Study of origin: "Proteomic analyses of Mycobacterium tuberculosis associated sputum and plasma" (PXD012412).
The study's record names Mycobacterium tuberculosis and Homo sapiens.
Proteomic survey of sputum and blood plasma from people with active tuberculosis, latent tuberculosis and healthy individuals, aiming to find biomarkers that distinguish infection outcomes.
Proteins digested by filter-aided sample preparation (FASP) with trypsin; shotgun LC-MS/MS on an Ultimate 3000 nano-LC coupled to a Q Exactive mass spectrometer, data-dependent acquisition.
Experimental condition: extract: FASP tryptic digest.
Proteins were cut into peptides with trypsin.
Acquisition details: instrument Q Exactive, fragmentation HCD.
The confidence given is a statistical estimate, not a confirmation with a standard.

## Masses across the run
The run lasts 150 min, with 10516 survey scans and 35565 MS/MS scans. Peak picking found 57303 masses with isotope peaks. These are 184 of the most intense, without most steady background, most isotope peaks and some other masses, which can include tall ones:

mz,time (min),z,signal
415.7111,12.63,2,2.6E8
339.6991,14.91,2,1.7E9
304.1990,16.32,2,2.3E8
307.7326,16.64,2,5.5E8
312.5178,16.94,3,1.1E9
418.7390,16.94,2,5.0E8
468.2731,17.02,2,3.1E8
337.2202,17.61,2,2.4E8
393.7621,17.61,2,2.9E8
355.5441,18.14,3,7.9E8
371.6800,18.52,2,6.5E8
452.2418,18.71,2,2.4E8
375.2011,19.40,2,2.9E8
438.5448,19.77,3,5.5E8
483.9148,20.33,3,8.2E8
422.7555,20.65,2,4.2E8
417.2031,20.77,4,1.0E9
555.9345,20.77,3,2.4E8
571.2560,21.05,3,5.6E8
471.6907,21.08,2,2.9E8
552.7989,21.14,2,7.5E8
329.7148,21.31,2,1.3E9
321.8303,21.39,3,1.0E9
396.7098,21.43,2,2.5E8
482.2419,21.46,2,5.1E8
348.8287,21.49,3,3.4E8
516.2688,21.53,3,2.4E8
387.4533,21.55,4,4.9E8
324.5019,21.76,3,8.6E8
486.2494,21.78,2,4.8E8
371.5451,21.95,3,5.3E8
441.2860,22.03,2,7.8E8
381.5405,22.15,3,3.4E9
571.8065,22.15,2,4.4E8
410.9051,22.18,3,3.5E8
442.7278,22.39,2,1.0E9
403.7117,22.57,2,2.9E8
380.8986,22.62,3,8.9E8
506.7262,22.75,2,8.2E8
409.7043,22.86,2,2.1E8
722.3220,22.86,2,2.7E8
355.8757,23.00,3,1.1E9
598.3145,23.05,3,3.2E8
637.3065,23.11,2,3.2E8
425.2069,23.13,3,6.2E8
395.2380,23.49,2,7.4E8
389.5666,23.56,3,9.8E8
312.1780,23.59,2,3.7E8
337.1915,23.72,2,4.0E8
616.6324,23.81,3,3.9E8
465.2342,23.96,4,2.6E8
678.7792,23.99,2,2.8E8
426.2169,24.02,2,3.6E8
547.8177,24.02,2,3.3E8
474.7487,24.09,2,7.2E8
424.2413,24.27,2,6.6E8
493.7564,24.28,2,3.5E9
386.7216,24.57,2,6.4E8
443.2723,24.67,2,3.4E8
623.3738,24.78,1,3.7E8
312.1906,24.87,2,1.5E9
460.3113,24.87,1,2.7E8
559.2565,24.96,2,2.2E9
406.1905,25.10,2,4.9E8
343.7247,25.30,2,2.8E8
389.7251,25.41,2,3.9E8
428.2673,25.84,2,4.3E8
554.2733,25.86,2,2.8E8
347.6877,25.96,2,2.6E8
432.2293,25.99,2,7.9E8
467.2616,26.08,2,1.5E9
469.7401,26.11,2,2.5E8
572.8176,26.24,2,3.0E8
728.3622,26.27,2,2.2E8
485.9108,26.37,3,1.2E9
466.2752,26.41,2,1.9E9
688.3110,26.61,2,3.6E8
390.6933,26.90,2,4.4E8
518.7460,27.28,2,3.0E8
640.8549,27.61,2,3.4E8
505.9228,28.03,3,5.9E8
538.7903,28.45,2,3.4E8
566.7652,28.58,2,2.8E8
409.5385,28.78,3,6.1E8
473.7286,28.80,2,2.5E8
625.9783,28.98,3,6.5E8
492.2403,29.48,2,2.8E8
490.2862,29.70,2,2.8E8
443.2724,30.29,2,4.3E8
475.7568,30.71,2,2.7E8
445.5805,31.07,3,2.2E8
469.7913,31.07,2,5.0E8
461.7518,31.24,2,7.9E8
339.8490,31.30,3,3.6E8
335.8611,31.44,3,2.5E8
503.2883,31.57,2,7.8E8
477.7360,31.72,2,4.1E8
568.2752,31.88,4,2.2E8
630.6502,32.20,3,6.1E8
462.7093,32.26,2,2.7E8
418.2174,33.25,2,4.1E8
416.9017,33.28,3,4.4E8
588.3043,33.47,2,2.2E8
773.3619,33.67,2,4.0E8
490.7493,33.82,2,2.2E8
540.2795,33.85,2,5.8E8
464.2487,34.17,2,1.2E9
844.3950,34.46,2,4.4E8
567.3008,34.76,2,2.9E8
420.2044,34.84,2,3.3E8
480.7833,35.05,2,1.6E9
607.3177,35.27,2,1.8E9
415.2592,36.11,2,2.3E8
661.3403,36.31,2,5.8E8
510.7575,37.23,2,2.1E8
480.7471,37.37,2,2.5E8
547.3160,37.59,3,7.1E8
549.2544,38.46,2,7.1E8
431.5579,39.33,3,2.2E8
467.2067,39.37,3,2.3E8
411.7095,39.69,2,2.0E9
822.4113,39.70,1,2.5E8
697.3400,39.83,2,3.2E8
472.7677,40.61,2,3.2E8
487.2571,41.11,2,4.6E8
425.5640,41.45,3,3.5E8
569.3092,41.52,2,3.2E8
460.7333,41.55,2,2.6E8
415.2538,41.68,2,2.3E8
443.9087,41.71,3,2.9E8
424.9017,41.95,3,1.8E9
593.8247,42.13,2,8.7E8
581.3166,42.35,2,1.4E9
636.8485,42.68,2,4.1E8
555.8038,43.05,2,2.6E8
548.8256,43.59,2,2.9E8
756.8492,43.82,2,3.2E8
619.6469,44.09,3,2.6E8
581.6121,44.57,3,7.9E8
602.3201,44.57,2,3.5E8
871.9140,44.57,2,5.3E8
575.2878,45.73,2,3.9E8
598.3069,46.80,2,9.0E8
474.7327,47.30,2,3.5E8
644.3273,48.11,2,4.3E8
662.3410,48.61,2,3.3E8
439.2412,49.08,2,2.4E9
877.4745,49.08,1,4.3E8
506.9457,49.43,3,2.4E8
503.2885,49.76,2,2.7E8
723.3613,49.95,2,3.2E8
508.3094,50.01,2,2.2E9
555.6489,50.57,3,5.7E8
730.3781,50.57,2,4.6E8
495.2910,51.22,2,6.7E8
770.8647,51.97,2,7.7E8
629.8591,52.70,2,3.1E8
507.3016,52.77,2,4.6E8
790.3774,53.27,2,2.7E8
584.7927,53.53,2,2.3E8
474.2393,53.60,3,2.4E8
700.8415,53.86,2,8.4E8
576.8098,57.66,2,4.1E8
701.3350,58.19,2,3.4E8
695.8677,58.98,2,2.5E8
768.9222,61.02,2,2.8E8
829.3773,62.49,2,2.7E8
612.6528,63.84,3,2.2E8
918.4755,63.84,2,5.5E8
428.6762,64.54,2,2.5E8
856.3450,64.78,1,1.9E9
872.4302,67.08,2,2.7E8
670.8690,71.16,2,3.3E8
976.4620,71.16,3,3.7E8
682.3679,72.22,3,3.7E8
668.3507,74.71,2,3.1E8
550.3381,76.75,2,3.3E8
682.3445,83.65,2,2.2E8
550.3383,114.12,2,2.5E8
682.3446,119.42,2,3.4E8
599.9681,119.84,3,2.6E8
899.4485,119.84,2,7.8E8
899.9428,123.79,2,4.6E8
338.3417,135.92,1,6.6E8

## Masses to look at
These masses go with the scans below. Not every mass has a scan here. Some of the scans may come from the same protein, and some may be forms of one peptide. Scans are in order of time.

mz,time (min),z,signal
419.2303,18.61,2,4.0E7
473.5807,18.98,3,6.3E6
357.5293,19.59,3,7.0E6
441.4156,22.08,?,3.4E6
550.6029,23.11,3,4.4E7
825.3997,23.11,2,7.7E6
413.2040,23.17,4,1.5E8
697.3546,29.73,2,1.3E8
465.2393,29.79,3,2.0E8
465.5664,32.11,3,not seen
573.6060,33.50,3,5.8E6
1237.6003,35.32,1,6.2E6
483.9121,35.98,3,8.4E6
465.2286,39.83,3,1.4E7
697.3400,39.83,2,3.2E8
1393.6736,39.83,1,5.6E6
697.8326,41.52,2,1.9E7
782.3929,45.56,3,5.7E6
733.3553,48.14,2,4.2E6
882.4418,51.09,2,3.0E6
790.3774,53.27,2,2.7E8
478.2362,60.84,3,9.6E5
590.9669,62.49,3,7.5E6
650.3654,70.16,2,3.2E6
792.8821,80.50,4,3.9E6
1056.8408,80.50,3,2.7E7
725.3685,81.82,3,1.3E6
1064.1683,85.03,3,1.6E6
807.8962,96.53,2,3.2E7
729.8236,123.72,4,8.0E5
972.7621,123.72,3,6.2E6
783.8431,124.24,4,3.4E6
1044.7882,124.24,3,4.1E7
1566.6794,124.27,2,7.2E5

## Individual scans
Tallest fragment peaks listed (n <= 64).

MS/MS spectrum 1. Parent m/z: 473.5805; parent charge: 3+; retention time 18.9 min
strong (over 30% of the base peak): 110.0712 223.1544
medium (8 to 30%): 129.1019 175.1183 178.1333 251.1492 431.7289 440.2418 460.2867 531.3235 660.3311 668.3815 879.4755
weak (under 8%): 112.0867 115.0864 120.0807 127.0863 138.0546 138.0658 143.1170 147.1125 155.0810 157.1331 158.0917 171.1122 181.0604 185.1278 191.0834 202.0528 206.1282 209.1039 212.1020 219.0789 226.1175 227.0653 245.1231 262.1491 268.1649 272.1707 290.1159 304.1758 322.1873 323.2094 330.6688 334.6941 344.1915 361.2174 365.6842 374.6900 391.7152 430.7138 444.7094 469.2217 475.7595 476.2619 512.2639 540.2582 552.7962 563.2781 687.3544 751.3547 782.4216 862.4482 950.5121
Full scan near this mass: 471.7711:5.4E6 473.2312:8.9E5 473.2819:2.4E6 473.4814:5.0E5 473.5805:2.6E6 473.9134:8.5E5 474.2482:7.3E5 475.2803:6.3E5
Peak annotations: immonium H at 110.0712 | immonium R-NH3 at 112.0867 | int. AV-CO at 143.1170 | int. LA-CO at 157.1331 | y1-NH3 at 158.0917 | int. AV at 171.1122 | y1 at 175.1183 | int. LA at 185.1278 | int. AM(ox)-CO at 191.0834 | int. HA at 209.1039 | int. PN at 212.1020 | int. AM(ox) at 219.0789 | a2 at 223.1544 | y2-NH3 at 245.1231 | b2 at 251.1492 | y2 at 262.1491 | int. AM(ox)A at 290.1159 | b3-H2O at 304.1758 | b3 at 322.1873 | y6 2+ at 334.6941 | y3-NH3 at 344.1915 | y3 at 361.2174 | y7 2+ at 391.7152 | y8-NH3 2+ at 431.7289 | y8 2+ at 440.2418 | b8 2+ at 444.7094 | y4 at 460.2867 | b4 at 469.2217 | y9 2+ at 475.7595 | b5-CH4SO at 476.2619 | a5 at 512.2639 | y5 at 531.3235 | b5 at 540.2582 | y6 at 668.3815 | b7-CH4SO at 687.3544 | b7 at 751.3547 | y7 at 782.4216 | y8-NH3 at 862.4482 | y8 at 879.4755 | y9 at 950.5121
Top candidate: HLAM(ox)APNHAVVSR, near certain, 99%
Source protein: Lactotransferrin (LTF, P02788)

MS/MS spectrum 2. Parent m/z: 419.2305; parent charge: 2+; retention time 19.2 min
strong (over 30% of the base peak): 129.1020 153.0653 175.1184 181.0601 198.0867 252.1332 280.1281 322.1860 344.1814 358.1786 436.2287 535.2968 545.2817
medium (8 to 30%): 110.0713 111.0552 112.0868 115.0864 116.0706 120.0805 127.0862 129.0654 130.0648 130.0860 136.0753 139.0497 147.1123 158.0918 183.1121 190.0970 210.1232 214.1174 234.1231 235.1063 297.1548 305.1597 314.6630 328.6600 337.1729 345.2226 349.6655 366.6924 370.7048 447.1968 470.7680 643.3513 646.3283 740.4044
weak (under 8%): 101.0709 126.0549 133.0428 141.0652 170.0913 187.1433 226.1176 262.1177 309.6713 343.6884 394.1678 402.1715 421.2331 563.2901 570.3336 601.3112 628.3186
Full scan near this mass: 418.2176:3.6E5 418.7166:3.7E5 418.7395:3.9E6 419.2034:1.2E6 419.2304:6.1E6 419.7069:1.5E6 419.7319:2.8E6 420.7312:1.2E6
Peak annotations: immonium R-NH3 at 112.0868 | y1-NH3 at 158.0918 | y1 at 175.1184 | b3-H2O at 234.1231 | b3 at 252.1332 | y7 2+ at 370.7048 | y6 at 643.3513 | y7 at 740.4044
Top candidate: PPGPKGER, very likely, 95%
Source protein: Collagen alpha-1(V) chain (COL5A1, P20908)

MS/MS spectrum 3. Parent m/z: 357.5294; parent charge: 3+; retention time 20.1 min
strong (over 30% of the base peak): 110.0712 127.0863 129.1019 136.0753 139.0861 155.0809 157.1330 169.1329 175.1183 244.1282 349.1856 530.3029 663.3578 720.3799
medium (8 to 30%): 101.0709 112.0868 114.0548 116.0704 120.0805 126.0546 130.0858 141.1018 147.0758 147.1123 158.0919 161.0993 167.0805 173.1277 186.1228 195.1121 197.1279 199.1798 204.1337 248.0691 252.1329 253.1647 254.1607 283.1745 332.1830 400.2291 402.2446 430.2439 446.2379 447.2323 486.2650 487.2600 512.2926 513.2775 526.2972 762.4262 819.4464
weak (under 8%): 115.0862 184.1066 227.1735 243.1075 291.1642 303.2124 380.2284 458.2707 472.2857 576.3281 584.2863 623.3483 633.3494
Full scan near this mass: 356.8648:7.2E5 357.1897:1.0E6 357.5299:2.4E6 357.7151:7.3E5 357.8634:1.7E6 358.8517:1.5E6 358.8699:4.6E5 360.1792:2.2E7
Peak annotations: no assignments
Top candidate: none found

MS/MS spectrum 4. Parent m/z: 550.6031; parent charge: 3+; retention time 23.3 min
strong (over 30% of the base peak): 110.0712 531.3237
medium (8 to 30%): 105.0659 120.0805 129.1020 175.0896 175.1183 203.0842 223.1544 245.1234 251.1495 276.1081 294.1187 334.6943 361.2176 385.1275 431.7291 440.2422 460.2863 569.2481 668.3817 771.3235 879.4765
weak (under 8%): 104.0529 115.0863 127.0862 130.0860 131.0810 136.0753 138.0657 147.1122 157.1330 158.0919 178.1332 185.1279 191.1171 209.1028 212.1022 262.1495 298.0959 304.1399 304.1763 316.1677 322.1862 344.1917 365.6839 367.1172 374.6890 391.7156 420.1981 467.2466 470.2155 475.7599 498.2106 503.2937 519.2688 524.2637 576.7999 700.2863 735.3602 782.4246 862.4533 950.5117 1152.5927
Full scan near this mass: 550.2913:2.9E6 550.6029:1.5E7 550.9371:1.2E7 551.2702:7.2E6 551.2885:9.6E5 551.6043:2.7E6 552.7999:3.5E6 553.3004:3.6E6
Against scan 1, the neutral mass is about 231.07 Da heavier. Recurring here: that scan's y6, y6 2+, y7, y7 2+, y8, y8 2+, y9 and y9 2+. Shifted by that mass: scan 1's b4 to 700.2863 (b6 here), b5 to 771.3235 (b7 here).
Peak annotations: immonium M at 104.0529 | immonium H at 110.0712 | int. LA-CO at 157.1330 | y1-NH3 at 158.0919 | int. AM-CO at 175.0896 | y1 at 175.1183 | int. LA at 185.1279 | int. AM at 203.0842 | int. HA at 209.1028 | int. PN at 212.1022 | int. HL-CO at 223.1544 | y2-NH3 at 245.1234 | int. HL at 251.1495 | y2 at 262.1495 | int. C(cam)H at 298.0959 | int. LAM at 316.1677 | int. HLA at 322.1862 | y6 2+ at 334.6943 | y3-NH3 at 344.1917 | y3 at 361.2176 | b3-H2O at 367.1172 | b3 at 385.1275 | y7 2+ at 391.7156 | int. APNH at 420.1981 | y8-NH3 2+ at 431.7291 | y8 2+ at 440.2422 | y4 at 460.2863 | y9-NH3 2+ at 467.2466 | a4 at 470.2155 | y9 2+ at 475.7599 | b4 at 498.2106 | int. PNHAV at 519.2688 | y5 at 531.3237 | b5 at 569.2481 | y11 2+ at 576.7999 | y6 at 668.3817 | b6 at 700.2863 | b7 at 771.3235 | y7 at 782.4246 | y8-NH3 at 862.4533 | y8 at 879.4765 | y9 at 950.5117 | y11 at 1152.5927
Top candidate: SC(cam)HLAMAPNHAVVSR, near certain, 99%
Source protein: Lactotransferrin (LTF, P02788)

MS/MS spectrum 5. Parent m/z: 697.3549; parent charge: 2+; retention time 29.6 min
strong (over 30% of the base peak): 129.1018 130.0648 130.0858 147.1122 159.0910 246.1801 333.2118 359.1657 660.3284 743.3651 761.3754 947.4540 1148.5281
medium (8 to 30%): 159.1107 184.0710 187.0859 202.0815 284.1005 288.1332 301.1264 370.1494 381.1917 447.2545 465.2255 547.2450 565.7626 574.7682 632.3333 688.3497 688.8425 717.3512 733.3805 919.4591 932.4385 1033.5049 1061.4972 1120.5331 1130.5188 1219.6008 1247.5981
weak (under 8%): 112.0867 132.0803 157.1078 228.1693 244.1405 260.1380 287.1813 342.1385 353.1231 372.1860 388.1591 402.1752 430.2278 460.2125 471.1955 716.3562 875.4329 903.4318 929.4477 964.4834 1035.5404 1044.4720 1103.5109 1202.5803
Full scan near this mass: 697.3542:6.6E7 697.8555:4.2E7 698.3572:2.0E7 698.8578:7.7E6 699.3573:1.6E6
Peak annotations: immonium R-NH3 at 112.0867 | y1-H2O at 129.1018 | y1-NH3 at 130.0858 | y1 at 147.1122 | immonium W at 159.0910 | int. NS-H2O at 184.0710 | int. NS at 202.0815 | y2-H2O at 228.1693 | b2 at 244.1405 | y2 at 246.1801 | int. TW-CO at 260.1380 | int. TW at 288.1332 | int. WN at 301.1264 | y3 at 333.2118 | b3-NH3 at 342.1385 | b3 at 359.1657 | int. WNS-H2O at 370.1494 | b7-H2O 2+ at 372.1860 | b7 2+ at 381.1917 | int. WNS at 388.1591 | int. TWN at 402.1752 | y4-NH3 at 430.2278 | y4 at 447.2545 | b4 at 460.2125 | b8-H2O 2+ at 465.2255 | b5 at 547.2450 | b10-H2O 2+ at 565.7626 | b10 2+ at 574.7682 | a6 at 632.3333 | b6 at 660.3284 | prec-H2O 2+ at 688.3497 | prec-NH3 2+ at 688.8425 | y6-NH3 at 717.3512 | a7 at 733.3805 | b7-H2O at 743.3651 | b7 at 761.3754 | a8 at 919.4591 | b8-H2O at 929.4477 | b8 at 947.4540 | a9 at 1033.5049 | y9 at 1035.5404 | b9-NH3 at 1044.4720 | b9 at 1061.4972 | a10 at 1120.5331 | b10-H2O at 1130.5188 | b10 at 1148.5281 | y11-H2O at 1219.6008 | b11 at 1247.5981
Top candidate: RSDTSLTWNSVK, near certain, 99%
Source protein: Lactotransferrin (LTF, P02788)

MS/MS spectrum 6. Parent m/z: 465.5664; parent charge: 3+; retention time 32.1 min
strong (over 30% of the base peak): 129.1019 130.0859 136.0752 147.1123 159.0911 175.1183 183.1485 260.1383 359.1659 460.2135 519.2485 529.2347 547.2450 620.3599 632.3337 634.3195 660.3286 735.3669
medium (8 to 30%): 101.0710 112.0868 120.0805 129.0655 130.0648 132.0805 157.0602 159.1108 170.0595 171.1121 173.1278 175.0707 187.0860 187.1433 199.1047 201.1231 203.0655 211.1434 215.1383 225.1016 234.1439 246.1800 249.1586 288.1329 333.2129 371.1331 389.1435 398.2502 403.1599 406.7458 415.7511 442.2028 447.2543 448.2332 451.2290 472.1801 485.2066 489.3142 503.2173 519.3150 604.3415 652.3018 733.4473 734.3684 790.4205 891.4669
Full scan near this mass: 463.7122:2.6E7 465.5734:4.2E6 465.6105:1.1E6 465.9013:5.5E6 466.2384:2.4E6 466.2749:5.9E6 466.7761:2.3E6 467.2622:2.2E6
Compared with scan 5, this peptide measures about 0.98 Da heavier. Recurring here: that scan's b3, b4, b5, b6, y1, y2 and y3.
Peak annotations: immonium R-NH3 at 112.0868 | y1-H2O at 129.1019 | y1-NH3 at 130.0859 | y1 at 147.1123 | immonium W at 159.0911 | int. SL-CO at 173.1278 | int. SD-CO at 175.0707 | int. LT-CO at 187.1433 | int. SL at 201.1231 | int. SD at 203.0655 | int. LT at 215.1383 | y2 at 246.1800 | int. TW-CO at 260.1383 | int. TW at 288.1329 | y3 at 333.2129 | b3 at 359.1659 | int. WN(deam)S-H2O at 371.1331 | int. WN(deam)S at 389.1435 | int. TWN(deam) at 403.1599 | b4-H2O at 442.2028 | b4 at 460.2135 | a5 at 519.2485 | b5-H2O at 529.2347 | b5 at 547.2450 | a6 at 632.3337 | y5 at 634.3195 | b6 at 660.3286 | y6 at 735.3669
Top candidate: RSDTSLTWN(deam)SVK, very likely, 95%
Source protein: Lactotransferrin (LTF, P02788)

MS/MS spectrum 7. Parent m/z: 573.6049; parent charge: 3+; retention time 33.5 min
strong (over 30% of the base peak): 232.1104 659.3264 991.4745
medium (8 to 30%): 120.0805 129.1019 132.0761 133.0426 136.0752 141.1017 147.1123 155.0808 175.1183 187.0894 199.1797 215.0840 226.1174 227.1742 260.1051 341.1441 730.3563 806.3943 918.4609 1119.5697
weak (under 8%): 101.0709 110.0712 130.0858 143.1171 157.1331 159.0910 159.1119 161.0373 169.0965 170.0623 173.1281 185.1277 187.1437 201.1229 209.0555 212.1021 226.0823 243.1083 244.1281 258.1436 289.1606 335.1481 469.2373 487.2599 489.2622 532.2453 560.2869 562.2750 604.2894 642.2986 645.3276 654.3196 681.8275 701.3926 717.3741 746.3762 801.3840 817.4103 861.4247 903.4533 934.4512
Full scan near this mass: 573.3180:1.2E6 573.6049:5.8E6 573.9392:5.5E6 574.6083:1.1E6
Peak annotations: immonium Q at 101.0709 | immonium F at 120.0805 | a1 at 133.0426 | int. PG at 155.0808 | y1 at 175.1183 | int. PN at 212.1021 | int. PGA at 226.1174 | a2 at 232.1104 | int. DK at 244.1281 | b2 at 260.1051 | y2 at 335.1481 | int. PGAD at 341.1441 | int. PGADK at 469.2373 | y9 2+ at 560.2869 | y4 at 562.2750 | y5-NH3 at 642.2986 | y5 at 659.3264 | y12 2+ at 681.8275 | y13 2+ at 730.3563 | y6 at 806.3943 | y7 at 934.4512 | y8 at 991.4745 | y9 at 1119.5697
Top candidate: C(cam)VPGADKGQFPNLC(cam)R, near certain, 99%
Source protein: Lactotransferrin (LTF, P02788)

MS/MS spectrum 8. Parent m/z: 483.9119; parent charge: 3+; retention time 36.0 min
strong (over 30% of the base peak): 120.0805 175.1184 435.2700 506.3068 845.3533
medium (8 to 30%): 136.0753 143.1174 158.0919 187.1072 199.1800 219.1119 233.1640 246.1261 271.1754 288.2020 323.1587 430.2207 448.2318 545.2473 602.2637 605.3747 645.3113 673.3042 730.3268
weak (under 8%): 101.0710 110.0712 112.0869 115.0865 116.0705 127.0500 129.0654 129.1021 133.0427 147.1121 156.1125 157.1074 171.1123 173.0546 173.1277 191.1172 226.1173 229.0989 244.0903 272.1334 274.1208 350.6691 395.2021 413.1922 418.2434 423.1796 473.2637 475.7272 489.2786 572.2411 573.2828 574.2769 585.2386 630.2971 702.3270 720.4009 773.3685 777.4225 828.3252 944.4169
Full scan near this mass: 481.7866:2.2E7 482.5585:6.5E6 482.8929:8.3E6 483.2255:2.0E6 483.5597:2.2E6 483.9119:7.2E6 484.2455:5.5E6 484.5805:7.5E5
Peak annotations: int. GA-CO at 101.0710 | immonium R-NH3 at 112.0869 | immonium F at 120.0805 | int. GA at 129.0654 | a1 at 133.0427 | int. VA-CO at 143.1174 | y1-H2O at 157.1074 | y1-NH3 at 158.0919 | int. VA at 171.1123 | int. DG at 173.0546 | y1 at 175.1184 | int. AF-CO at 191.1172 | int. AF at 219.1119 | int. DGA at 244.0903 | a2 at 246.1261 | y2-NH3 at 271.1754 | int. RD at 272.1334 | b2 at 274.1208 | y2 at 288.2020 | b3-NH3 at 413.1922 | y3-NH3 at 418.2434 | b8 2+ at 423.1796 | b3 at 430.2207 | y3 at 435.2700 | y4-NH3 at 489.2786 | y4 at 506.3068 | b4 at 545.2473 | a5 at 574.2769 | b5-NH3 at 585.2386 | b5 at 602.2637 | y5 at 605.3747 | a6 at 645.3113 | b6 at 673.3042 | a7 at 702.3270 | y6 at 720.4009 | b7 at 730.3268 | y7 at 777.4225 | b8-NH3 at 828.3252 | b8 at 845.3533 | b9 at 944.4169
Top candidate: C(cam)LRDGAGDVAFIR, near certain, 99%
Source protein: Lactotransferrin (LTF, P02788)

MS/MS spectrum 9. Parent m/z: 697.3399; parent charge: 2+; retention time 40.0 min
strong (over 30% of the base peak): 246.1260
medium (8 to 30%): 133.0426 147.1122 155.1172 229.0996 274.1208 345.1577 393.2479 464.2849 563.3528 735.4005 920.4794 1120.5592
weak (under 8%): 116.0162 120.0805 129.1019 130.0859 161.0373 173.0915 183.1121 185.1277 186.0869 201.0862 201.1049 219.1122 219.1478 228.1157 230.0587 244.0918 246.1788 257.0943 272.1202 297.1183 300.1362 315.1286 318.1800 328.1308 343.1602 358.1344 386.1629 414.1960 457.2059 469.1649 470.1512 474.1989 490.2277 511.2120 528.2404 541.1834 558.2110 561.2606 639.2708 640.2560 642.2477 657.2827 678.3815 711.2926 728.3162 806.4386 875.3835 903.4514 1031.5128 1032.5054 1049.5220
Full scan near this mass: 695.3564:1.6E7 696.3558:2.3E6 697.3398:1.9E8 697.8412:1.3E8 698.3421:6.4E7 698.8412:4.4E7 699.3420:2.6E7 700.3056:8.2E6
Peak annotations: immonium F at 120.0805 | y1-H2O at 129.1019 | y1-NH3 at 130.0859 | a1 at 133.0426 | y1 at 147.1122 | int. AE-CO at 173.0915 | int. LA at 185.1277 | int. NA at 186.0869 | int. AE at 201.0862 | int. AF at 219.1122 | int. EN at 244.0918 | a2 at 246.1260 | y2 at 246.1788 | b2 at 274.1208 | int. AEN-H2O at 297.1183 | int. AEN at 315.1286 | int. VAF at 318.1800 | int. AGDV at 343.1602 | b3 at 345.1577 | int. NAGD at 358.1344 | int. AENA at 386.1629 | y3 at 393.2479 | y4 at 464.2849 | b4 at 474.1989 | y5 at 563.3528 | b6-NH3 at 642.2477 | y6 at 678.3815 | y7 at 735.4005 | y8 at 806.4386 | y9-NH3 at 903.4514 | y9 at 920.4794 | y10-H2O at 1031.5128 | y10 at 1049.5220 | y11 at 1120.5592
Top candidate: C(cam)LAENAGDVAFVK, near certain, 99%
Source protein: Lactotransferrin (LTF, P02788)

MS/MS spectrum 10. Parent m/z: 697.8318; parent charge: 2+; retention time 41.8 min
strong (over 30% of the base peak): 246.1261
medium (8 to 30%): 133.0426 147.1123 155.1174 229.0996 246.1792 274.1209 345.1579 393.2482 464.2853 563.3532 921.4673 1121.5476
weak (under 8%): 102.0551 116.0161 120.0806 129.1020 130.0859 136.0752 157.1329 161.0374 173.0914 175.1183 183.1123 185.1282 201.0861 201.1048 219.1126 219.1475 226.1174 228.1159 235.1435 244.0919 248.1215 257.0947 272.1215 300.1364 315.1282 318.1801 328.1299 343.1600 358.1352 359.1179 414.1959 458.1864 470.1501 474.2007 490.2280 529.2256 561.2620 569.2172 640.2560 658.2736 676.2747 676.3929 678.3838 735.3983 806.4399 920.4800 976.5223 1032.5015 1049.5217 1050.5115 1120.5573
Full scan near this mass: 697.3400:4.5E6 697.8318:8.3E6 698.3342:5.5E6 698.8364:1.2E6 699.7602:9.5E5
Against scan 9, this peptide measures about 0.98 Da heavier. The peaks in common include that scan's y1, y2, y3, y4, y5, y6, y7 and y8. Shifted by that mass: that scan's y9 to 921.4673, y10 to 1050.5115, y11 to 1121.5476.
Peak annotations: immonium E at 102.0551 | immonium F at 120.0806 | y1-H2O at 129.1020 | y1-NH3 at 130.0859 | a1 at 133.0426 | y1 at 147.1123 | int. LA-CO at 157.1329 | int. AE-CO at 173.0914 | int. LA at 185.1282 | int. AE at 201.0861 | int. AF at 219.1126 | int. N(deam)AG at 244.0919 | a2 at 246.1261 | y2 at 246.1792 | int. GDV at 272.1215 | b2 at 274.1209 | int. VAF at 318.1801 | int. AGDV at 343.1600 | b3 at 345.1579 | int. N(deam)AGD at 359.1179 | y3 at 393.2482 | y4 at 464.2853 | b4 at 474.2007 | y5 at 563.3532 | y6 at 678.3838 | y7 at 735.3983 | y8 at 806.4399 | y9 at 921.4673 | y10-H2O at 1032.5015 | y10 at 1050.5115 | y11 at 1121.5476
Top candidate: C(cam)LAEN(deam)AGDVAFVK, near certain, 99%
Source protein: Lactotransferrin (LTF, P02788)

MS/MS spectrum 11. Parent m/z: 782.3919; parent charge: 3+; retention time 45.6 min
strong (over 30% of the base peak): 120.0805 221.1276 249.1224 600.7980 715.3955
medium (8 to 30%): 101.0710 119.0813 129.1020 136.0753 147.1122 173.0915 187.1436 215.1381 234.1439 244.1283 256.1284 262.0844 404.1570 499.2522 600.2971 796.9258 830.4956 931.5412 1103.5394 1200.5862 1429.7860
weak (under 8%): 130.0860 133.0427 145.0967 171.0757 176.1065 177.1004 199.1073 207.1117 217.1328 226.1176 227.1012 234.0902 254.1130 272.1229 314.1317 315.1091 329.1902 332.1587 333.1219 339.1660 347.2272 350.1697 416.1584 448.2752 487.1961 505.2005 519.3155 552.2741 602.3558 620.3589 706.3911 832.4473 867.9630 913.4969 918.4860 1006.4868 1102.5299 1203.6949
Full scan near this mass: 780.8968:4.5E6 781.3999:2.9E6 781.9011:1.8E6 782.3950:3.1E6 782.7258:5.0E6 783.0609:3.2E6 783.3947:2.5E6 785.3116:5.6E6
Peak annotations: immonium F at 120.0805 | y1-H2O at 129.1020 | y1-NH3 at 130.0860 | immonium C(cam) at 133.0427 | immonium Y at 136.0753 | int. TA-CO at 145.0967 | y1 at 147.1122 | int. TA at 173.0915 | int. LT-CO at 187.1436 | int. TP at 199.1073 | int. LT at 215.1381 | a2 at 221.1276 | int. TAA-H2O at 226.1176 | int. PE at 227.1012 | int. TC(cam)-CO at 234.0902 | y2 at 234.1439 | int. TAA at 244.1283 | b2 at 249.1224 | int. TC(cam) at 262.0844 | int. PES at 314.1317 | int. C(cam)TA-H2O at 315.1091 | b3-H2O at 332.1587 | int. C(cam)TA at 333.1219 | y3 at 347.2272 | b3 at 350.1697 | int. C(cam)TAA at 404.1570 | y4 at 448.2752 | int. PESK(cam) at 499.2522 | y5 at 519.3155 | int. PESK(cam)T at 600.2971 | y6 at 620.3589 | y13-H2O 2+ at 706.3911 | y13 2+ at 715.3955 | y14 2+ at 796.9258 | y8 at 830.4956 | y15 2+ at 832.4473 | y16 2+ at 867.9630 | y17 2+ at 918.4860 | y9 at 931.5412 | y11 at 1203.6949 | y13 at 1429.7860
Top candidate: TFTC(cam)TAAYPESK(cam)TPLTATLSK, likely, 70%
Source protein: Immunoglobulin heavy constant alpha 1 (IGHA1, P01876), if the peptide is right

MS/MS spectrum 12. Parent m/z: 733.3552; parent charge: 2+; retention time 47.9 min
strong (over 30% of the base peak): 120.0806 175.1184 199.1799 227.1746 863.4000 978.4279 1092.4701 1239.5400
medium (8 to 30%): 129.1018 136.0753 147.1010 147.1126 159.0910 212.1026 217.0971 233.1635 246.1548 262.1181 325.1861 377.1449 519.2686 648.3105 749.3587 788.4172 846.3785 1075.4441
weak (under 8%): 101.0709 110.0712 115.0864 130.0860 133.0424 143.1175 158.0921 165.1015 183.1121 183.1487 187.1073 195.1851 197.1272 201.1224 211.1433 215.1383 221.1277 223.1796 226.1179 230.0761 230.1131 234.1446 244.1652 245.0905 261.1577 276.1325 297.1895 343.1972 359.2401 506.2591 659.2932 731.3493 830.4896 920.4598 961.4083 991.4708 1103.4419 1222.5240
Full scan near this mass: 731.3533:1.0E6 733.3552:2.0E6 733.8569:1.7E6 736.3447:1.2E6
Peak annotations: immonium F at 120.0806 | immonium C(cam) at 133.0424 | y1-NH3 at 158.0921 | y1 at 175.1184 | a2 at 199.1799 | b2 at 227.1746 | int. ND at 230.0761 | int. LF-CO at 233.1635 | y2 at 246.1548 | int. LF at 261.1577 | int. FN at 262.1181 | y3 at 359.2401 | int. FND at 377.1449 | y4 at 519.2686 | y5 at 648.3105 | y6-H2O at 731.3493 | y6 at 749.3587 | y7-NH3 at 846.3785 | y7 at 863.4000 | y8-NH3 at 961.4083 | y8 at 978.4279 | y9-NH3 at 1075.4441 | y9 at 1092.4701 | y10 at 1239.5400
Top candidate: LLFNDNTEC(cam)LAR, near certain, 99%
Source protein: Lactotransferrin (LTF, P02788)

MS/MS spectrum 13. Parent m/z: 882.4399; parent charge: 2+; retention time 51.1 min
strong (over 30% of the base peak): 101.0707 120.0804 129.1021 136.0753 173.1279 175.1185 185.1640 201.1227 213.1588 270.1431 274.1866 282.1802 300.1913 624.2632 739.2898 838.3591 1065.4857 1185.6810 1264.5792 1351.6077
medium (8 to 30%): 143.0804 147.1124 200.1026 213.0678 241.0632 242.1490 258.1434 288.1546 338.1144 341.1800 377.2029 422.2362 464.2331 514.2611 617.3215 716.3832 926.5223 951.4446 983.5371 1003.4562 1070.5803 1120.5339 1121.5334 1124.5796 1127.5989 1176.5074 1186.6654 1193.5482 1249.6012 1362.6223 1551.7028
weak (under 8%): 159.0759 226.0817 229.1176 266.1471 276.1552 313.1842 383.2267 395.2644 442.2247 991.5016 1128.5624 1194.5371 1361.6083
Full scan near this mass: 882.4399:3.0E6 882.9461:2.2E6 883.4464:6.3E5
Peak annotations: immonium Q at 101.0707 | y1-H2O at 129.1021 | y1 at 147.1124 | int. SA at 159.0759 | int. SL-CO at 173.1279 | a2 at 185.1640 | int. AQ at 200.1026 | int. SL at 201.1227 | b2 at 213.1588 | y2-H2O at 258.1434 | int. SLS-H2O at 270.1431 | y2 at 276.1552 | b3-H2O at 282.1802 | int. SLS at 288.1546 | b3 at 300.1913 | y3 at 377.2029 | b4-H2O at 395.2644 | int. NLVD at 442.2247 | y4 at 464.2331 | y5 at 624.2632 | y6 at 739.2898 | y7 at 838.3591 | b9 at 926.5223 | y8 at 951.4446 | y9 at 1065.4857 | y10-NH3 at 1176.5074 | y10 at 1193.5482 | y11 at 1264.5792 | y12 at 1351.6077
Top candidate: LVSLSAQNLVDC(cam)STEK, near certain, 99%
Source protein: Cathepsin S (CTSS, P25774)

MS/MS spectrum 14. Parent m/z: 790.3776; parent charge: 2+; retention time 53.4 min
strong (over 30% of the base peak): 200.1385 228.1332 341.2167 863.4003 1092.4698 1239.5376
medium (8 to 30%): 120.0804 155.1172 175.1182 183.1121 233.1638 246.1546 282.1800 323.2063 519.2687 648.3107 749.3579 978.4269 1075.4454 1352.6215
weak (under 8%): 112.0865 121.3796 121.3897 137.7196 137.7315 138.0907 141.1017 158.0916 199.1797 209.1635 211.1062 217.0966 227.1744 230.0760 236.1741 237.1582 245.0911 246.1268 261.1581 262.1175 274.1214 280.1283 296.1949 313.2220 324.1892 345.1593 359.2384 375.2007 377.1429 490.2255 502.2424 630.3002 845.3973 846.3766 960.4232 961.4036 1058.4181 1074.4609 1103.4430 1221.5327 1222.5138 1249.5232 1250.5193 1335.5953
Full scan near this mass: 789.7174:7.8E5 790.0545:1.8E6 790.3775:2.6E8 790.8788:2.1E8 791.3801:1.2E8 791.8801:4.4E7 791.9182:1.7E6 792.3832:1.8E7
Compared with scan 12, this peptide measures about 114.04 Da heavier. Shared peaks include scan 12's y3, y4, y5, y6, y7, y8, y9 and y10. Moved by the same mass: that scan's b2 to 341.2167 (b3 here).
Peak annotations: immonium R-NH3 at 112.0865 | immonium F at 120.0804 | y1-NH3 at 158.0916 | y1 at 175.1182 | int. LL-CO at 199.1797 | a2 at 200.1385 | b2-NH3 at 211.1062 | int. LL at 227.1744 | b2 at 228.1332 | int. ND at 230.0760 | int. LF-CO at 233.1638 | int. C(cam)L-CO at 246.1268 | y2 at 246.1546 | int. LF at 261.1581 | int. FN at 262.1175 | int. C(cam)L at 274.1214 | a3 at 313.2220 | b3-H2O at 323.2063 | b3-NH3 at 324.1892 | b3 at 341.2167 | int. C(cam)LA at 345.1593 | y3 at 359.2384 | int. LFN at 375.2007 | int. FND at 377.1429 | int. LFND at 490.2255 | y4-NH3 at 502.2424 | y4 at 519.2687 | y5-H2O at 630.3002 | y5 at 648.3107 | y6 at 749.3579 | y7-H2O at 845.3973 | y7-NH3 at 846.3766 | y7 at 863.4003 | y8-H2O at 960.4232 | y8-NH3 at 961.4036 | y8 at 978.4269 | y9-H2O at 1074.4609 | y9-NH3 at 1075.4454 | y9 at 1092.4698 | y10-NH3 at 1222.5138 | y10 at 1239.5376 | y11-NH3 at 1335.5953 | y11 at 1352.6215
Top candidate: NLLFNDNTEC(cam)LAR, near certain, 99%
Source protein: Lactotransferrin (LTF, P02788)

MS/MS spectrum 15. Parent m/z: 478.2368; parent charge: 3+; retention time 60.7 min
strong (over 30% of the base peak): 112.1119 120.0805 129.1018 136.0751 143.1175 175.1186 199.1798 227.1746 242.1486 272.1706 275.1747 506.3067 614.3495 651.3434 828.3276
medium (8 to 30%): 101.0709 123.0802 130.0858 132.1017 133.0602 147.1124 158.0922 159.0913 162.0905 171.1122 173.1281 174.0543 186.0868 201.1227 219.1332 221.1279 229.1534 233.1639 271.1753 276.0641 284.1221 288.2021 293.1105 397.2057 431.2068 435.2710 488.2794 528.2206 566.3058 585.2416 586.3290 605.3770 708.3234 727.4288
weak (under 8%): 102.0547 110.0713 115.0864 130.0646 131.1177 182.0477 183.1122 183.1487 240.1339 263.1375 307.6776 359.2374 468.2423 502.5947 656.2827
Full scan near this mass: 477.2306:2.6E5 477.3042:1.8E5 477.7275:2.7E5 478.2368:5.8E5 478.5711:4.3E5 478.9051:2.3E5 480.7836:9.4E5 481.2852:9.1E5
Compared with scan 8, this peptide measures about 17.03 Da lighter. Recurring here: that scan's y1, y2, y3, y4 and y5. Moved by the same mass: scan 8's b4 to 528.2206, b5 to 585.2416, b6 to 656.2827, b8 to 828.3276.
Peak annotations: immonium F at 120.0805 | y1-NH3 at 158.0922 | y1 at 175.1186 | int. GAG at 186.0868 | y2-NH3 at 271.1753 | b5-H2O 2+ at 284.1221 | y2 at 288.2021 | y3 at 435.2710 | y4 at 506.3067 | b4 at 528.2206 | b5 at 585.2416 | y5 at 605.3770 | b6 at 656.2827 | b8 at 828.3276
Top candidate: C(pyrocam)LRDGAGDVAFIR, likely, 70%
Source protein: Lactotransferrin (LTF, P02788), if the peptide is right

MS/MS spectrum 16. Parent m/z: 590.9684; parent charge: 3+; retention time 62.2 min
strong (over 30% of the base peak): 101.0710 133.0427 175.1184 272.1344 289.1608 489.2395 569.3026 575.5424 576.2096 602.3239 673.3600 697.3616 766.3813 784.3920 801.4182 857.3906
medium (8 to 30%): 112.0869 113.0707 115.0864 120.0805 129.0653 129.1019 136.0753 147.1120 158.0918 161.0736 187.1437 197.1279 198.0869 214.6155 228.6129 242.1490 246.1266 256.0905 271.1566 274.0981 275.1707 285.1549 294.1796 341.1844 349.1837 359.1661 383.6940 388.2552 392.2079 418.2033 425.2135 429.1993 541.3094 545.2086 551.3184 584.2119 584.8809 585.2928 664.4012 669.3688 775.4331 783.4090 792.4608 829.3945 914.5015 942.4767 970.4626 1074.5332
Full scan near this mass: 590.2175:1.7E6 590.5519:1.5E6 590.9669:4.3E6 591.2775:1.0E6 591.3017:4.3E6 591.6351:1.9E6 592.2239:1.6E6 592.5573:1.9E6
Peak annotations: immonium Q at 101.0710 | immonium R-NH3 at 112.0869 | immonium C(cam) at 133.0427 | y1-NH3 at 158.0918 | y1 at 175.1184 | b4 2+ at 228.6129 | int. IQ at 242.1490 | b2 at 272.1344 | b5 2+ at 285.1549 | y2 at 289.1608 | b6 2+ at 349.1837 | b3 at 359.1661 | y7-H2O 2+ at 392.2079 | y3 at 418.2033 | b7 2+ at 429.1993 | y4 at 489.2395 | a5 at 541.3094 | b5 at 569.3026 | b10 2+ at 585.2928 | y5 at 602.3239 | a6 at 669.3688 | y6 at 673.3600 | b6 at 697.3616 | y7-H2O at 783.4090 | y7-NH3 at 784.3920 | y7 at 801.4182 | a7 at 829.3945 | b7 at 857.3906 | y8 at 914.5015 | y9 at 1074.5332
Top candidate: RDSPIQC(cam)IQAIAENR, near certain, 99%
Source protein: Lactotransferrin (LTF, P02788)
Likely interfering peptide: GDTIQLYLGAK/2 at m/z 589.82, with y1 at 147.1120 | y3 at 275.1707 | y4 at 388.2552 | y5 at 551.3184 | y6 at 664.4012 | y7 at 792.4608

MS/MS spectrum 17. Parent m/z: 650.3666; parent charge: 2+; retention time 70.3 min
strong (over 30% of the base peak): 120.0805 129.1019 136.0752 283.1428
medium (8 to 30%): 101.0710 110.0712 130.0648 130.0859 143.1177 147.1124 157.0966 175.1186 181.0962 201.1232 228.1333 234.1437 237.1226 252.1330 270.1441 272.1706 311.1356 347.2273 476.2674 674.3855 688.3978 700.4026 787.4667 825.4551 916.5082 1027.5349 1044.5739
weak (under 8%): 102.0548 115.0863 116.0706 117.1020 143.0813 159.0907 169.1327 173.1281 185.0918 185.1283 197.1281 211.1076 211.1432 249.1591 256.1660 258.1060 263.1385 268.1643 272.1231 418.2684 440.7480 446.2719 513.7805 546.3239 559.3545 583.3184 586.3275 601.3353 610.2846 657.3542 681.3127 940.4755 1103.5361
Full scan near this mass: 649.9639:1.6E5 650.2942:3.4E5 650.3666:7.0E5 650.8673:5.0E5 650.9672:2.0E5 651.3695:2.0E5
Peak annotations: immonium Q at 101.0710 | immonium E at 102.0548 | a2 at 129.1019 | y1-NH3 at 130.0859 | y1 at 147.1124 | b2 at 157.0966 | y2 at 234.1437 | b3 at 256.1660 | y3 at 347.2273 | y4 at 418.2684 | y9-H2O 2+ at 513.7805 | y5 at 546.3239 | y6-NH3 at 657.3542 | y6 at 674.3855 | y7 at 787.4667 | y8 at 916.5082 | y9-NH3 at 1027.5349 | y9 at 1044.5739
Top candidate: GVVQELQQAISK, near certain, 99%
Source protein: Elongation factor 1-delta (EEF1D, P29692)

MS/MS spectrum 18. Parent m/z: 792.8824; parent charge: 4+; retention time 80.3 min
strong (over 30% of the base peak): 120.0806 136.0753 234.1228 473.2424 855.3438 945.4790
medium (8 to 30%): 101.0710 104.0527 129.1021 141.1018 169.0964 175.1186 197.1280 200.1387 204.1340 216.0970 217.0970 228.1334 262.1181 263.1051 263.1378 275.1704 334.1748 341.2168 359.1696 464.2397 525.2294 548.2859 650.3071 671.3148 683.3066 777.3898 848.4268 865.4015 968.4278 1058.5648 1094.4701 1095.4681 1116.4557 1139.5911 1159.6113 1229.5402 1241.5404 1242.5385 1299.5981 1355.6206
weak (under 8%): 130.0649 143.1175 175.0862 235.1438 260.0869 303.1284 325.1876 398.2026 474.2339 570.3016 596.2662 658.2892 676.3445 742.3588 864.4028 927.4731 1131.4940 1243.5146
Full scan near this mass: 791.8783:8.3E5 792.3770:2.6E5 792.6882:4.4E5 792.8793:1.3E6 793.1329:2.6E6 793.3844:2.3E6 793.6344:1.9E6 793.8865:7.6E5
Peak annotations: immonium Q at 101.0710 | immonium F at 120.0806 | y1-H2O at 129.1021 | immonium Y at 136.0753 | int. PA-CO at 141.1018 | int. PA at 169.0964 | y2 at 204.1340 | int. SQ at 216.0970 | a2 at 234.1228 | int. SGD at 260.0869 | b2 at 262.1181 | y3 at 275.1704 | int. SSQ at 303.1284 | b3 at 359.1696 | int. PATQ at 398.2026 | y9-H2O 2+ at 464.2397 | y9 2+ at 473.2424 | int. PPSQD at 525.2294 | y5 at 548.2859 | int. PPSQDA at 596.2662 | b6 at 671.3148 | y6 at 676.3445 | y7 at 777.3898 | y8 at 848.4268 | y9-H2O at 927.4731 | y9 at 945.4790 | y10 at 1058.5648 | b11 at 1116.4557 | y11 at 1159.6113 | b12 at 1229.5402
Top candidate: NFPPSQDASGDLYTTSSQLTLPATQC(cam)LAGK, very likely, 90%
Source protein: Immunoglobulin heavy constant alpha 1 (IGHA1, P01876)

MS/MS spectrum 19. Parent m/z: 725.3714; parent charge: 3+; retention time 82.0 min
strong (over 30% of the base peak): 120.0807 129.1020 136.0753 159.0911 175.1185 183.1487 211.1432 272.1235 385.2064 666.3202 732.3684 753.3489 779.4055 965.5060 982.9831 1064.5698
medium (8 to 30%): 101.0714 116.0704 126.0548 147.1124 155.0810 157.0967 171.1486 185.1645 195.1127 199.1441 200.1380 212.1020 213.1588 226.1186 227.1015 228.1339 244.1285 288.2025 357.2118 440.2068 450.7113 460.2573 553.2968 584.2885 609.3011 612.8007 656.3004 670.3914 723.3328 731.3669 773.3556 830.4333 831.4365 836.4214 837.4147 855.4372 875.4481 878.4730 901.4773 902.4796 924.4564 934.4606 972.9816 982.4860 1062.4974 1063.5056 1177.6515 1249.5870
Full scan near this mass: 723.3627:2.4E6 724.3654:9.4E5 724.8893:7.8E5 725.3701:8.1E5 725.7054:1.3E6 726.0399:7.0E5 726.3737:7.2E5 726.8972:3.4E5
Peak annotations: no assignments
Top candidate: unknown

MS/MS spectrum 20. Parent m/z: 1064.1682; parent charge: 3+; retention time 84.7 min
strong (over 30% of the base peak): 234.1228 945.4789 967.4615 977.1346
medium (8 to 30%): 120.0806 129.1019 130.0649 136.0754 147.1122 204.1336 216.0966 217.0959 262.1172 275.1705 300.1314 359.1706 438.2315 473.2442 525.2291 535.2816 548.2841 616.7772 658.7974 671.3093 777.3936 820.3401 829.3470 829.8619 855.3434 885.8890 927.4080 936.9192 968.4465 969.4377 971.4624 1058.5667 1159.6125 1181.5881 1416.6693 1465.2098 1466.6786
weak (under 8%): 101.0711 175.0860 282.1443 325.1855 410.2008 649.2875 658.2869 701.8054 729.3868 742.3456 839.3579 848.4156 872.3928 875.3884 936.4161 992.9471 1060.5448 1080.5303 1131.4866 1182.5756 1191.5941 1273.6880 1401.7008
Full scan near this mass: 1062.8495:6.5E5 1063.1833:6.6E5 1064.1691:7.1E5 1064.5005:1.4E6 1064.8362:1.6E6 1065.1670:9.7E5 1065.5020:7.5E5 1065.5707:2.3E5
Peak annotations: immonium Q at 101.0711 | immonium F at 120.0806 | y1-H2O at 129.1019 | immonium Y at 136.0754 | y1 at 147.1122 | y2 at 204.1336 | int. SQ at 216.0966 | a2 at 234.1228 | b2 at 262.1172 | y3 at 275.1705 | int. PPS at 282.1443 | b3 at 359.1706 | int. PPSQ at 410.2008 | y9 2+ at 473.2442 | int. PPSQD at 525.2291 | y5 at 548.2841 | b6 at 671.3093 | y7 at 777.3936 | b8-H2O at 839.3579 | y8 at 848.4156 | y9 at 945.4789 | y28 3+ at 977.1346 | y10 at 1058.5667 | y11 at 1159.6125 | y27 2+ at 1416.6693 | y28 2+ at 1465.2098
Top candidate: NFPPSQDASGDLYTTSSQLTLPATQC(cam)LAGK with a sodium ion in place of a proton (+21.982 Da); the site is not settled, toss-up, 40%
Source protein: Immunoglobulin heavy constant alpha 1 (IGHA1, P01876), if the peptide is right

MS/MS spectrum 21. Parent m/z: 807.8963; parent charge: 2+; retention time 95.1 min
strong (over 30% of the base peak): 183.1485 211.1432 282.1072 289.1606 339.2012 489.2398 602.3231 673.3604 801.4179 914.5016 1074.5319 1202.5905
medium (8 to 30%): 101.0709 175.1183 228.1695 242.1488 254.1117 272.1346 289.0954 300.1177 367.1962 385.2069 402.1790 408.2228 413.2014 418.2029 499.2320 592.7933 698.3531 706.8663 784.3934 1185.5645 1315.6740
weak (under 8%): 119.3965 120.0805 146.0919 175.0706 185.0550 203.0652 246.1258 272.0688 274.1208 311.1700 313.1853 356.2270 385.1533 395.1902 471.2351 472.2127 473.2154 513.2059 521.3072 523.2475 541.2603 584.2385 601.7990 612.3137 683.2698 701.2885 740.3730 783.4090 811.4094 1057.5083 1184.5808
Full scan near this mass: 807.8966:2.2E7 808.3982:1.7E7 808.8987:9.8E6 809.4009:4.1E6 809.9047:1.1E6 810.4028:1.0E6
Against scan 16, the neutral mass is about 156.11 Da lighter. The peaks in common include that scan's y2, y3, y4, y5, y6, y7, y8 and y9. Moved by the same mass: that scan's b3 to 203.0652 (b2 here), b5 to 413.2014 (b4 here), b6 to 541.2603 (b5 here), b7 to 701.2885 (b6 here).
Peak annotations: immonium Q at 101.0709 | a2 at 175.0706 | y1 at 175.1183 | int. PI-CO at 183.1485 | b2-H2O at 185.0550 | b2 at 203.0652 | int. PI at 211.1432 | int. IQ at 242.1488 | int. C(cam)I-CO at 246.1258 | y2-NH3 at 272.1346 | int. C(cam)I at 274.1208 | b3-H2O at 282.1072 | int. QC(cam) at 289.0954 | y2 at 289.1606 | b3 at 300.1177 | int. IQA at 313.1853 | int. PIQ at 339.2012 | a4 at 385.2069 | b4-H2O at 395.1902 | int. IQC(cam) at 402.1790 | b4 at 413.2014 | y3 at 418.2029 | y4-NH3 at 472.2127 | int. C(cam)IQA at 473.2154 | y4 at 489.2398 | int. PIQC(cam) at 499.2320 | b5-H2O at 523.2475 | b5 at 541.2603 | y10-H2O 2+ at 592.7933 | y10 2+ at 601.7990 | y5 at 602.3231 | int. PIQC(cam)I at 612.3137 | y6 at 673.3604 | y12-NH3 2+ at 698.3531 | b6 at 701.2885 | y12 2+ at 706.8663 | int. PIQC(cam)IQ at 740.3730 | y7-H2O at 783.4090 | y7-NH3 at 784.3934 | y7 at 801.4179 | y8 at 914.5016 | y9-NH3 at 1057.5083 | y9 at 1074.5319 | y10-H2O at 1184.5808 | y10-NH3 at 1185.5645 | y10 at 1202.5905 | y11 at 1315.6740
Top candidate: DSPIQC(cam)IQAIAENR, near certain, 99%
Source protein: Lactotransferrin (LTF, P02788)

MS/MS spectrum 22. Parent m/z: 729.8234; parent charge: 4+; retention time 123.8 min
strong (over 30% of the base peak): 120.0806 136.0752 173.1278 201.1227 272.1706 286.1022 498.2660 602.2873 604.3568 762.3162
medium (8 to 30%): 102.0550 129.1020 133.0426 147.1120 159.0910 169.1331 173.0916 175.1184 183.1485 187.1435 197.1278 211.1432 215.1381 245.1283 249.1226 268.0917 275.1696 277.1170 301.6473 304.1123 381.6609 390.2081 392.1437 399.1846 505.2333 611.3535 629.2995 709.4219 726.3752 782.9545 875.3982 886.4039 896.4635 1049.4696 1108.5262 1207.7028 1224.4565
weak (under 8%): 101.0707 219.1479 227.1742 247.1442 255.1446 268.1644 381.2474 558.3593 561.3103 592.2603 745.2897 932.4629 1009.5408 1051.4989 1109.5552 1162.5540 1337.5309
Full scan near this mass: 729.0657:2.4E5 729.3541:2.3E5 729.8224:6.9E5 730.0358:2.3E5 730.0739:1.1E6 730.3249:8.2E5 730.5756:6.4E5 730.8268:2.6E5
Peak annotations: immonium E at 102.0550 | immonium F at 120.0806 | immonium C(cam) at 133.0426 | immonium Y at 136.0752 | a2 at 173.1278 | y1 at 175.1184 | b2 at 201.1227 | int. VF-CO at 219.1479 | int. LL at 227.1742 | int. VF at 247.1442 | int. FE-CO at 249.1226 | int. FE at 277.1170 | y5 2+ at 301.6473 | y6 2+ at 381.6609 | y3 at 390.2081 | int. FED at 392.1437 | y4 at 505.2333 | b5 at 592.2603 | y5 at 602.2873 | y6-NH3 at 745.2897 | y6 at 762.3162 | y7 at 875.3982
Top candidate: TVFEDLSDEAERDEYELLC(cam)PDNTR, very likely, 90%
Source protein: Lactotransferrin (LTF, P02788)

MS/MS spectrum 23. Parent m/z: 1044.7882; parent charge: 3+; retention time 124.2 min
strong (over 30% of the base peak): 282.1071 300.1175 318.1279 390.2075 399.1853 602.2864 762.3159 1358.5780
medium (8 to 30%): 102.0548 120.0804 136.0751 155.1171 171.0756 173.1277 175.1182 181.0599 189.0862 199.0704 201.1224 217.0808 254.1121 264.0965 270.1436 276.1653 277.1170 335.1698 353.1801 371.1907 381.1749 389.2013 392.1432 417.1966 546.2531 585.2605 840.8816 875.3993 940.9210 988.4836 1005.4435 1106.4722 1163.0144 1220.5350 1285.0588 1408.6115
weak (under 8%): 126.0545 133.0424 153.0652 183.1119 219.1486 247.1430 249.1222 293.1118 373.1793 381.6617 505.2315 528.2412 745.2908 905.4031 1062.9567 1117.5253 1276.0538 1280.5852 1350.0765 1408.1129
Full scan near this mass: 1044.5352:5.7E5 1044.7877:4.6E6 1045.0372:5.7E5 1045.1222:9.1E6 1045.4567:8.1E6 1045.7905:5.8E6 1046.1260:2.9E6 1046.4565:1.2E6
Relative to scan 22, the neutral mass is about 216.08 Da heavier. The peaks in common include that scan's y1, y3, y4, y5, y6, y6 2+ and y7. Shifted by that mass: scan 22's b2 to 417.1966 (b4 here).
Peak annotations: a1 at 102.0548 | immonium F at 120.0804 | immonium C(cam) at 133.0424 | immonium Y at 136.0751 | int. TV-CO at 173.1277 | y1 at 175.1182 | int. TV-H2O at 183.1119 | a2 at 189.0862 | b2-H2O at 199.0704 | int. TV at 201.1224 | b2 at 217.0808 | int. VF-CO at 219.1486 | int. VF at 247.1430 | int. FE-CO at 249.1222 | y2 at 276.1653 | int. FE at 277.1170 | int. EY at 293.1118 | b3-H2O at 300.1175 | b3 at 318.1279 | y3-NH3 at 373.1793 | y6 2+ at 381.6617 | a4 at 389.2013 | y3 at 390.2075 | int. FED at 392.1432 | b4-H2O at 399.1853 | b4 at 417.1966 | y4 at 505.2315 | b5-H2O at 546.2531 | y5-NH3 at 585.2605 | y5 at 602.2864 | y6-NH3 at 745.2908 | y6 at 762.3159 | y13 2+ at 840.8816 | y7 at 875.3993 | y14 2+ at 905.4031 | y15 2+ at 940.9210 | y8 at 988.4836 | y16 2+ at 1005.4435 | y17 2+ at 1062.9567 | y18 2+ at 1106.4722 | y9 at 1117.5253 | y19 2+ at 1163.0144 | y20 2+ at 1220.5350 | y10 at 1280.5852 | y21 2+ at 1285.0588 | y22-NH3 2+ at 1350.0765 | y22 2+ at 1358.5780 | y23 2+ at 1408.1129 | y23 2+ M+1 at 1408.6115
Top candidate: ESTVFEDLSDEAERDEYELLC(cam)PDNTR, near certain, 99%
Source protein: Lactotransferrin (LTF, P02788)

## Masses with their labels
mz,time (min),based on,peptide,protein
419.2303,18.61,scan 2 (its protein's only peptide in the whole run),PPGPKGER,COL5A1 (rests on one peptide)
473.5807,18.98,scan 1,HLAM(ox)APNHAVVSR,LTF
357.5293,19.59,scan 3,unknown,-
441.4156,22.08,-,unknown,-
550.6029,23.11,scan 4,SC(cam)HLAMAPNHAVVSR,LTF
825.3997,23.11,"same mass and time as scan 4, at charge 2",SC(cam)HLAMAPNHAVVSR,LTF
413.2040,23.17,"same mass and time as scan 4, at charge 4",SC(cam)HLAMAPNHAVVSR,LTF
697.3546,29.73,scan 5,RSDTSLTWNSVK,LTF
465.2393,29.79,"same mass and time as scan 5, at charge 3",RSDTSLTWNSVK,LTF
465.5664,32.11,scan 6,RSDTSLTWN(deam)SVK,LTF
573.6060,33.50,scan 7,C(cam)VPGADKGQFPNLC(cam)R,LTF
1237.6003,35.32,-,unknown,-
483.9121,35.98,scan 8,C(cam)LRDGAGDVAFIR,LTF
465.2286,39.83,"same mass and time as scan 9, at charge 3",C(cam)LAENAGDVAFVK,LTF
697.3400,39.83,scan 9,C(cam)LAENAGDVAFVK,LTF
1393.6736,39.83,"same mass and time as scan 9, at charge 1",C(cam)LAENAGDVAFVK,LTF
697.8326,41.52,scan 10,C(cam)LAEN(deam)AGDVAFVK,LTF
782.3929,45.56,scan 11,TFTC(cam)TAAYPESK(cam)TPLTATLSK (uncertain),"IGHA1, if the peptide is right"
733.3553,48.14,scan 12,LLFNDNTEC(cam)LAR,LTF
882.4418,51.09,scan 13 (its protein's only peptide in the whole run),LVSLSAQNLVDC(cam)STEK,CTSS (rests on one peptide)
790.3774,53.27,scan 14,NLLFNDNTEC(cam)LAR,LTF
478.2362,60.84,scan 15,C(pyrocam)LRDGAGDVAFIR (uncertain),"LTF, if the peptide is right"
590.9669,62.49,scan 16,RDSPIQC(cam)IQAIAENR,LTF
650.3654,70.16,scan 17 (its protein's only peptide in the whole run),GVVQELQQAISK,EEF1D (rests on one peptide)
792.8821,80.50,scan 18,NFPPSQDASGDLYTTSSQLTLPATQC(cam)LAGK,IGHA1
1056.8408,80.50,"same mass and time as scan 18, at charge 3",NFPPSQDASGDLYTTSSQLTLPATQC(cam)LAGK,IGHA1
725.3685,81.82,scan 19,unknown,-
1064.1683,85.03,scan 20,"NFPPSQDASGDLYTTSSQLTLPATQC(cam)LAGK plus a sodium ion in place of a proton (+21.982 Da), site not determined (only a guess)","IGHA1, if the peptide is right"
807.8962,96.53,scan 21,DSPIQC(cam)IQAIAENR,LTF
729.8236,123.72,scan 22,TVFEDLSDEAERDEYELLC(cam)PDNTR,LTF
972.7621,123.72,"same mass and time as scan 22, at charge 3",TVFEDLSDEAERDEYELLC(cam)PDNTR,LTF
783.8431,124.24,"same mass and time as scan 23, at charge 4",ESTVFEDLSDEAERDEYELLC(cam)PDNTR,LTF
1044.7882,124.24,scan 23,ESTVFEDLSDEAERDEYELLC(cam)PDNTR,LTF
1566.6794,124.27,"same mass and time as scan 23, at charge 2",ESTVFEDLSDEAERDEYELLC(cam)PDNTR,LTF

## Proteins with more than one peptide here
- Scans 1, 4, 5, 6, 7, 8, 9, 10, 12, 14, 16, 21, 22 and 23: 12 peptides of Lactotransferrin (LTF, P02788). These scans cover residues 58-72, 176-190, 217-255, 462-473, 553-565, 607-621 and 659-671 of its 710 residues. Scan 15 may belong here too.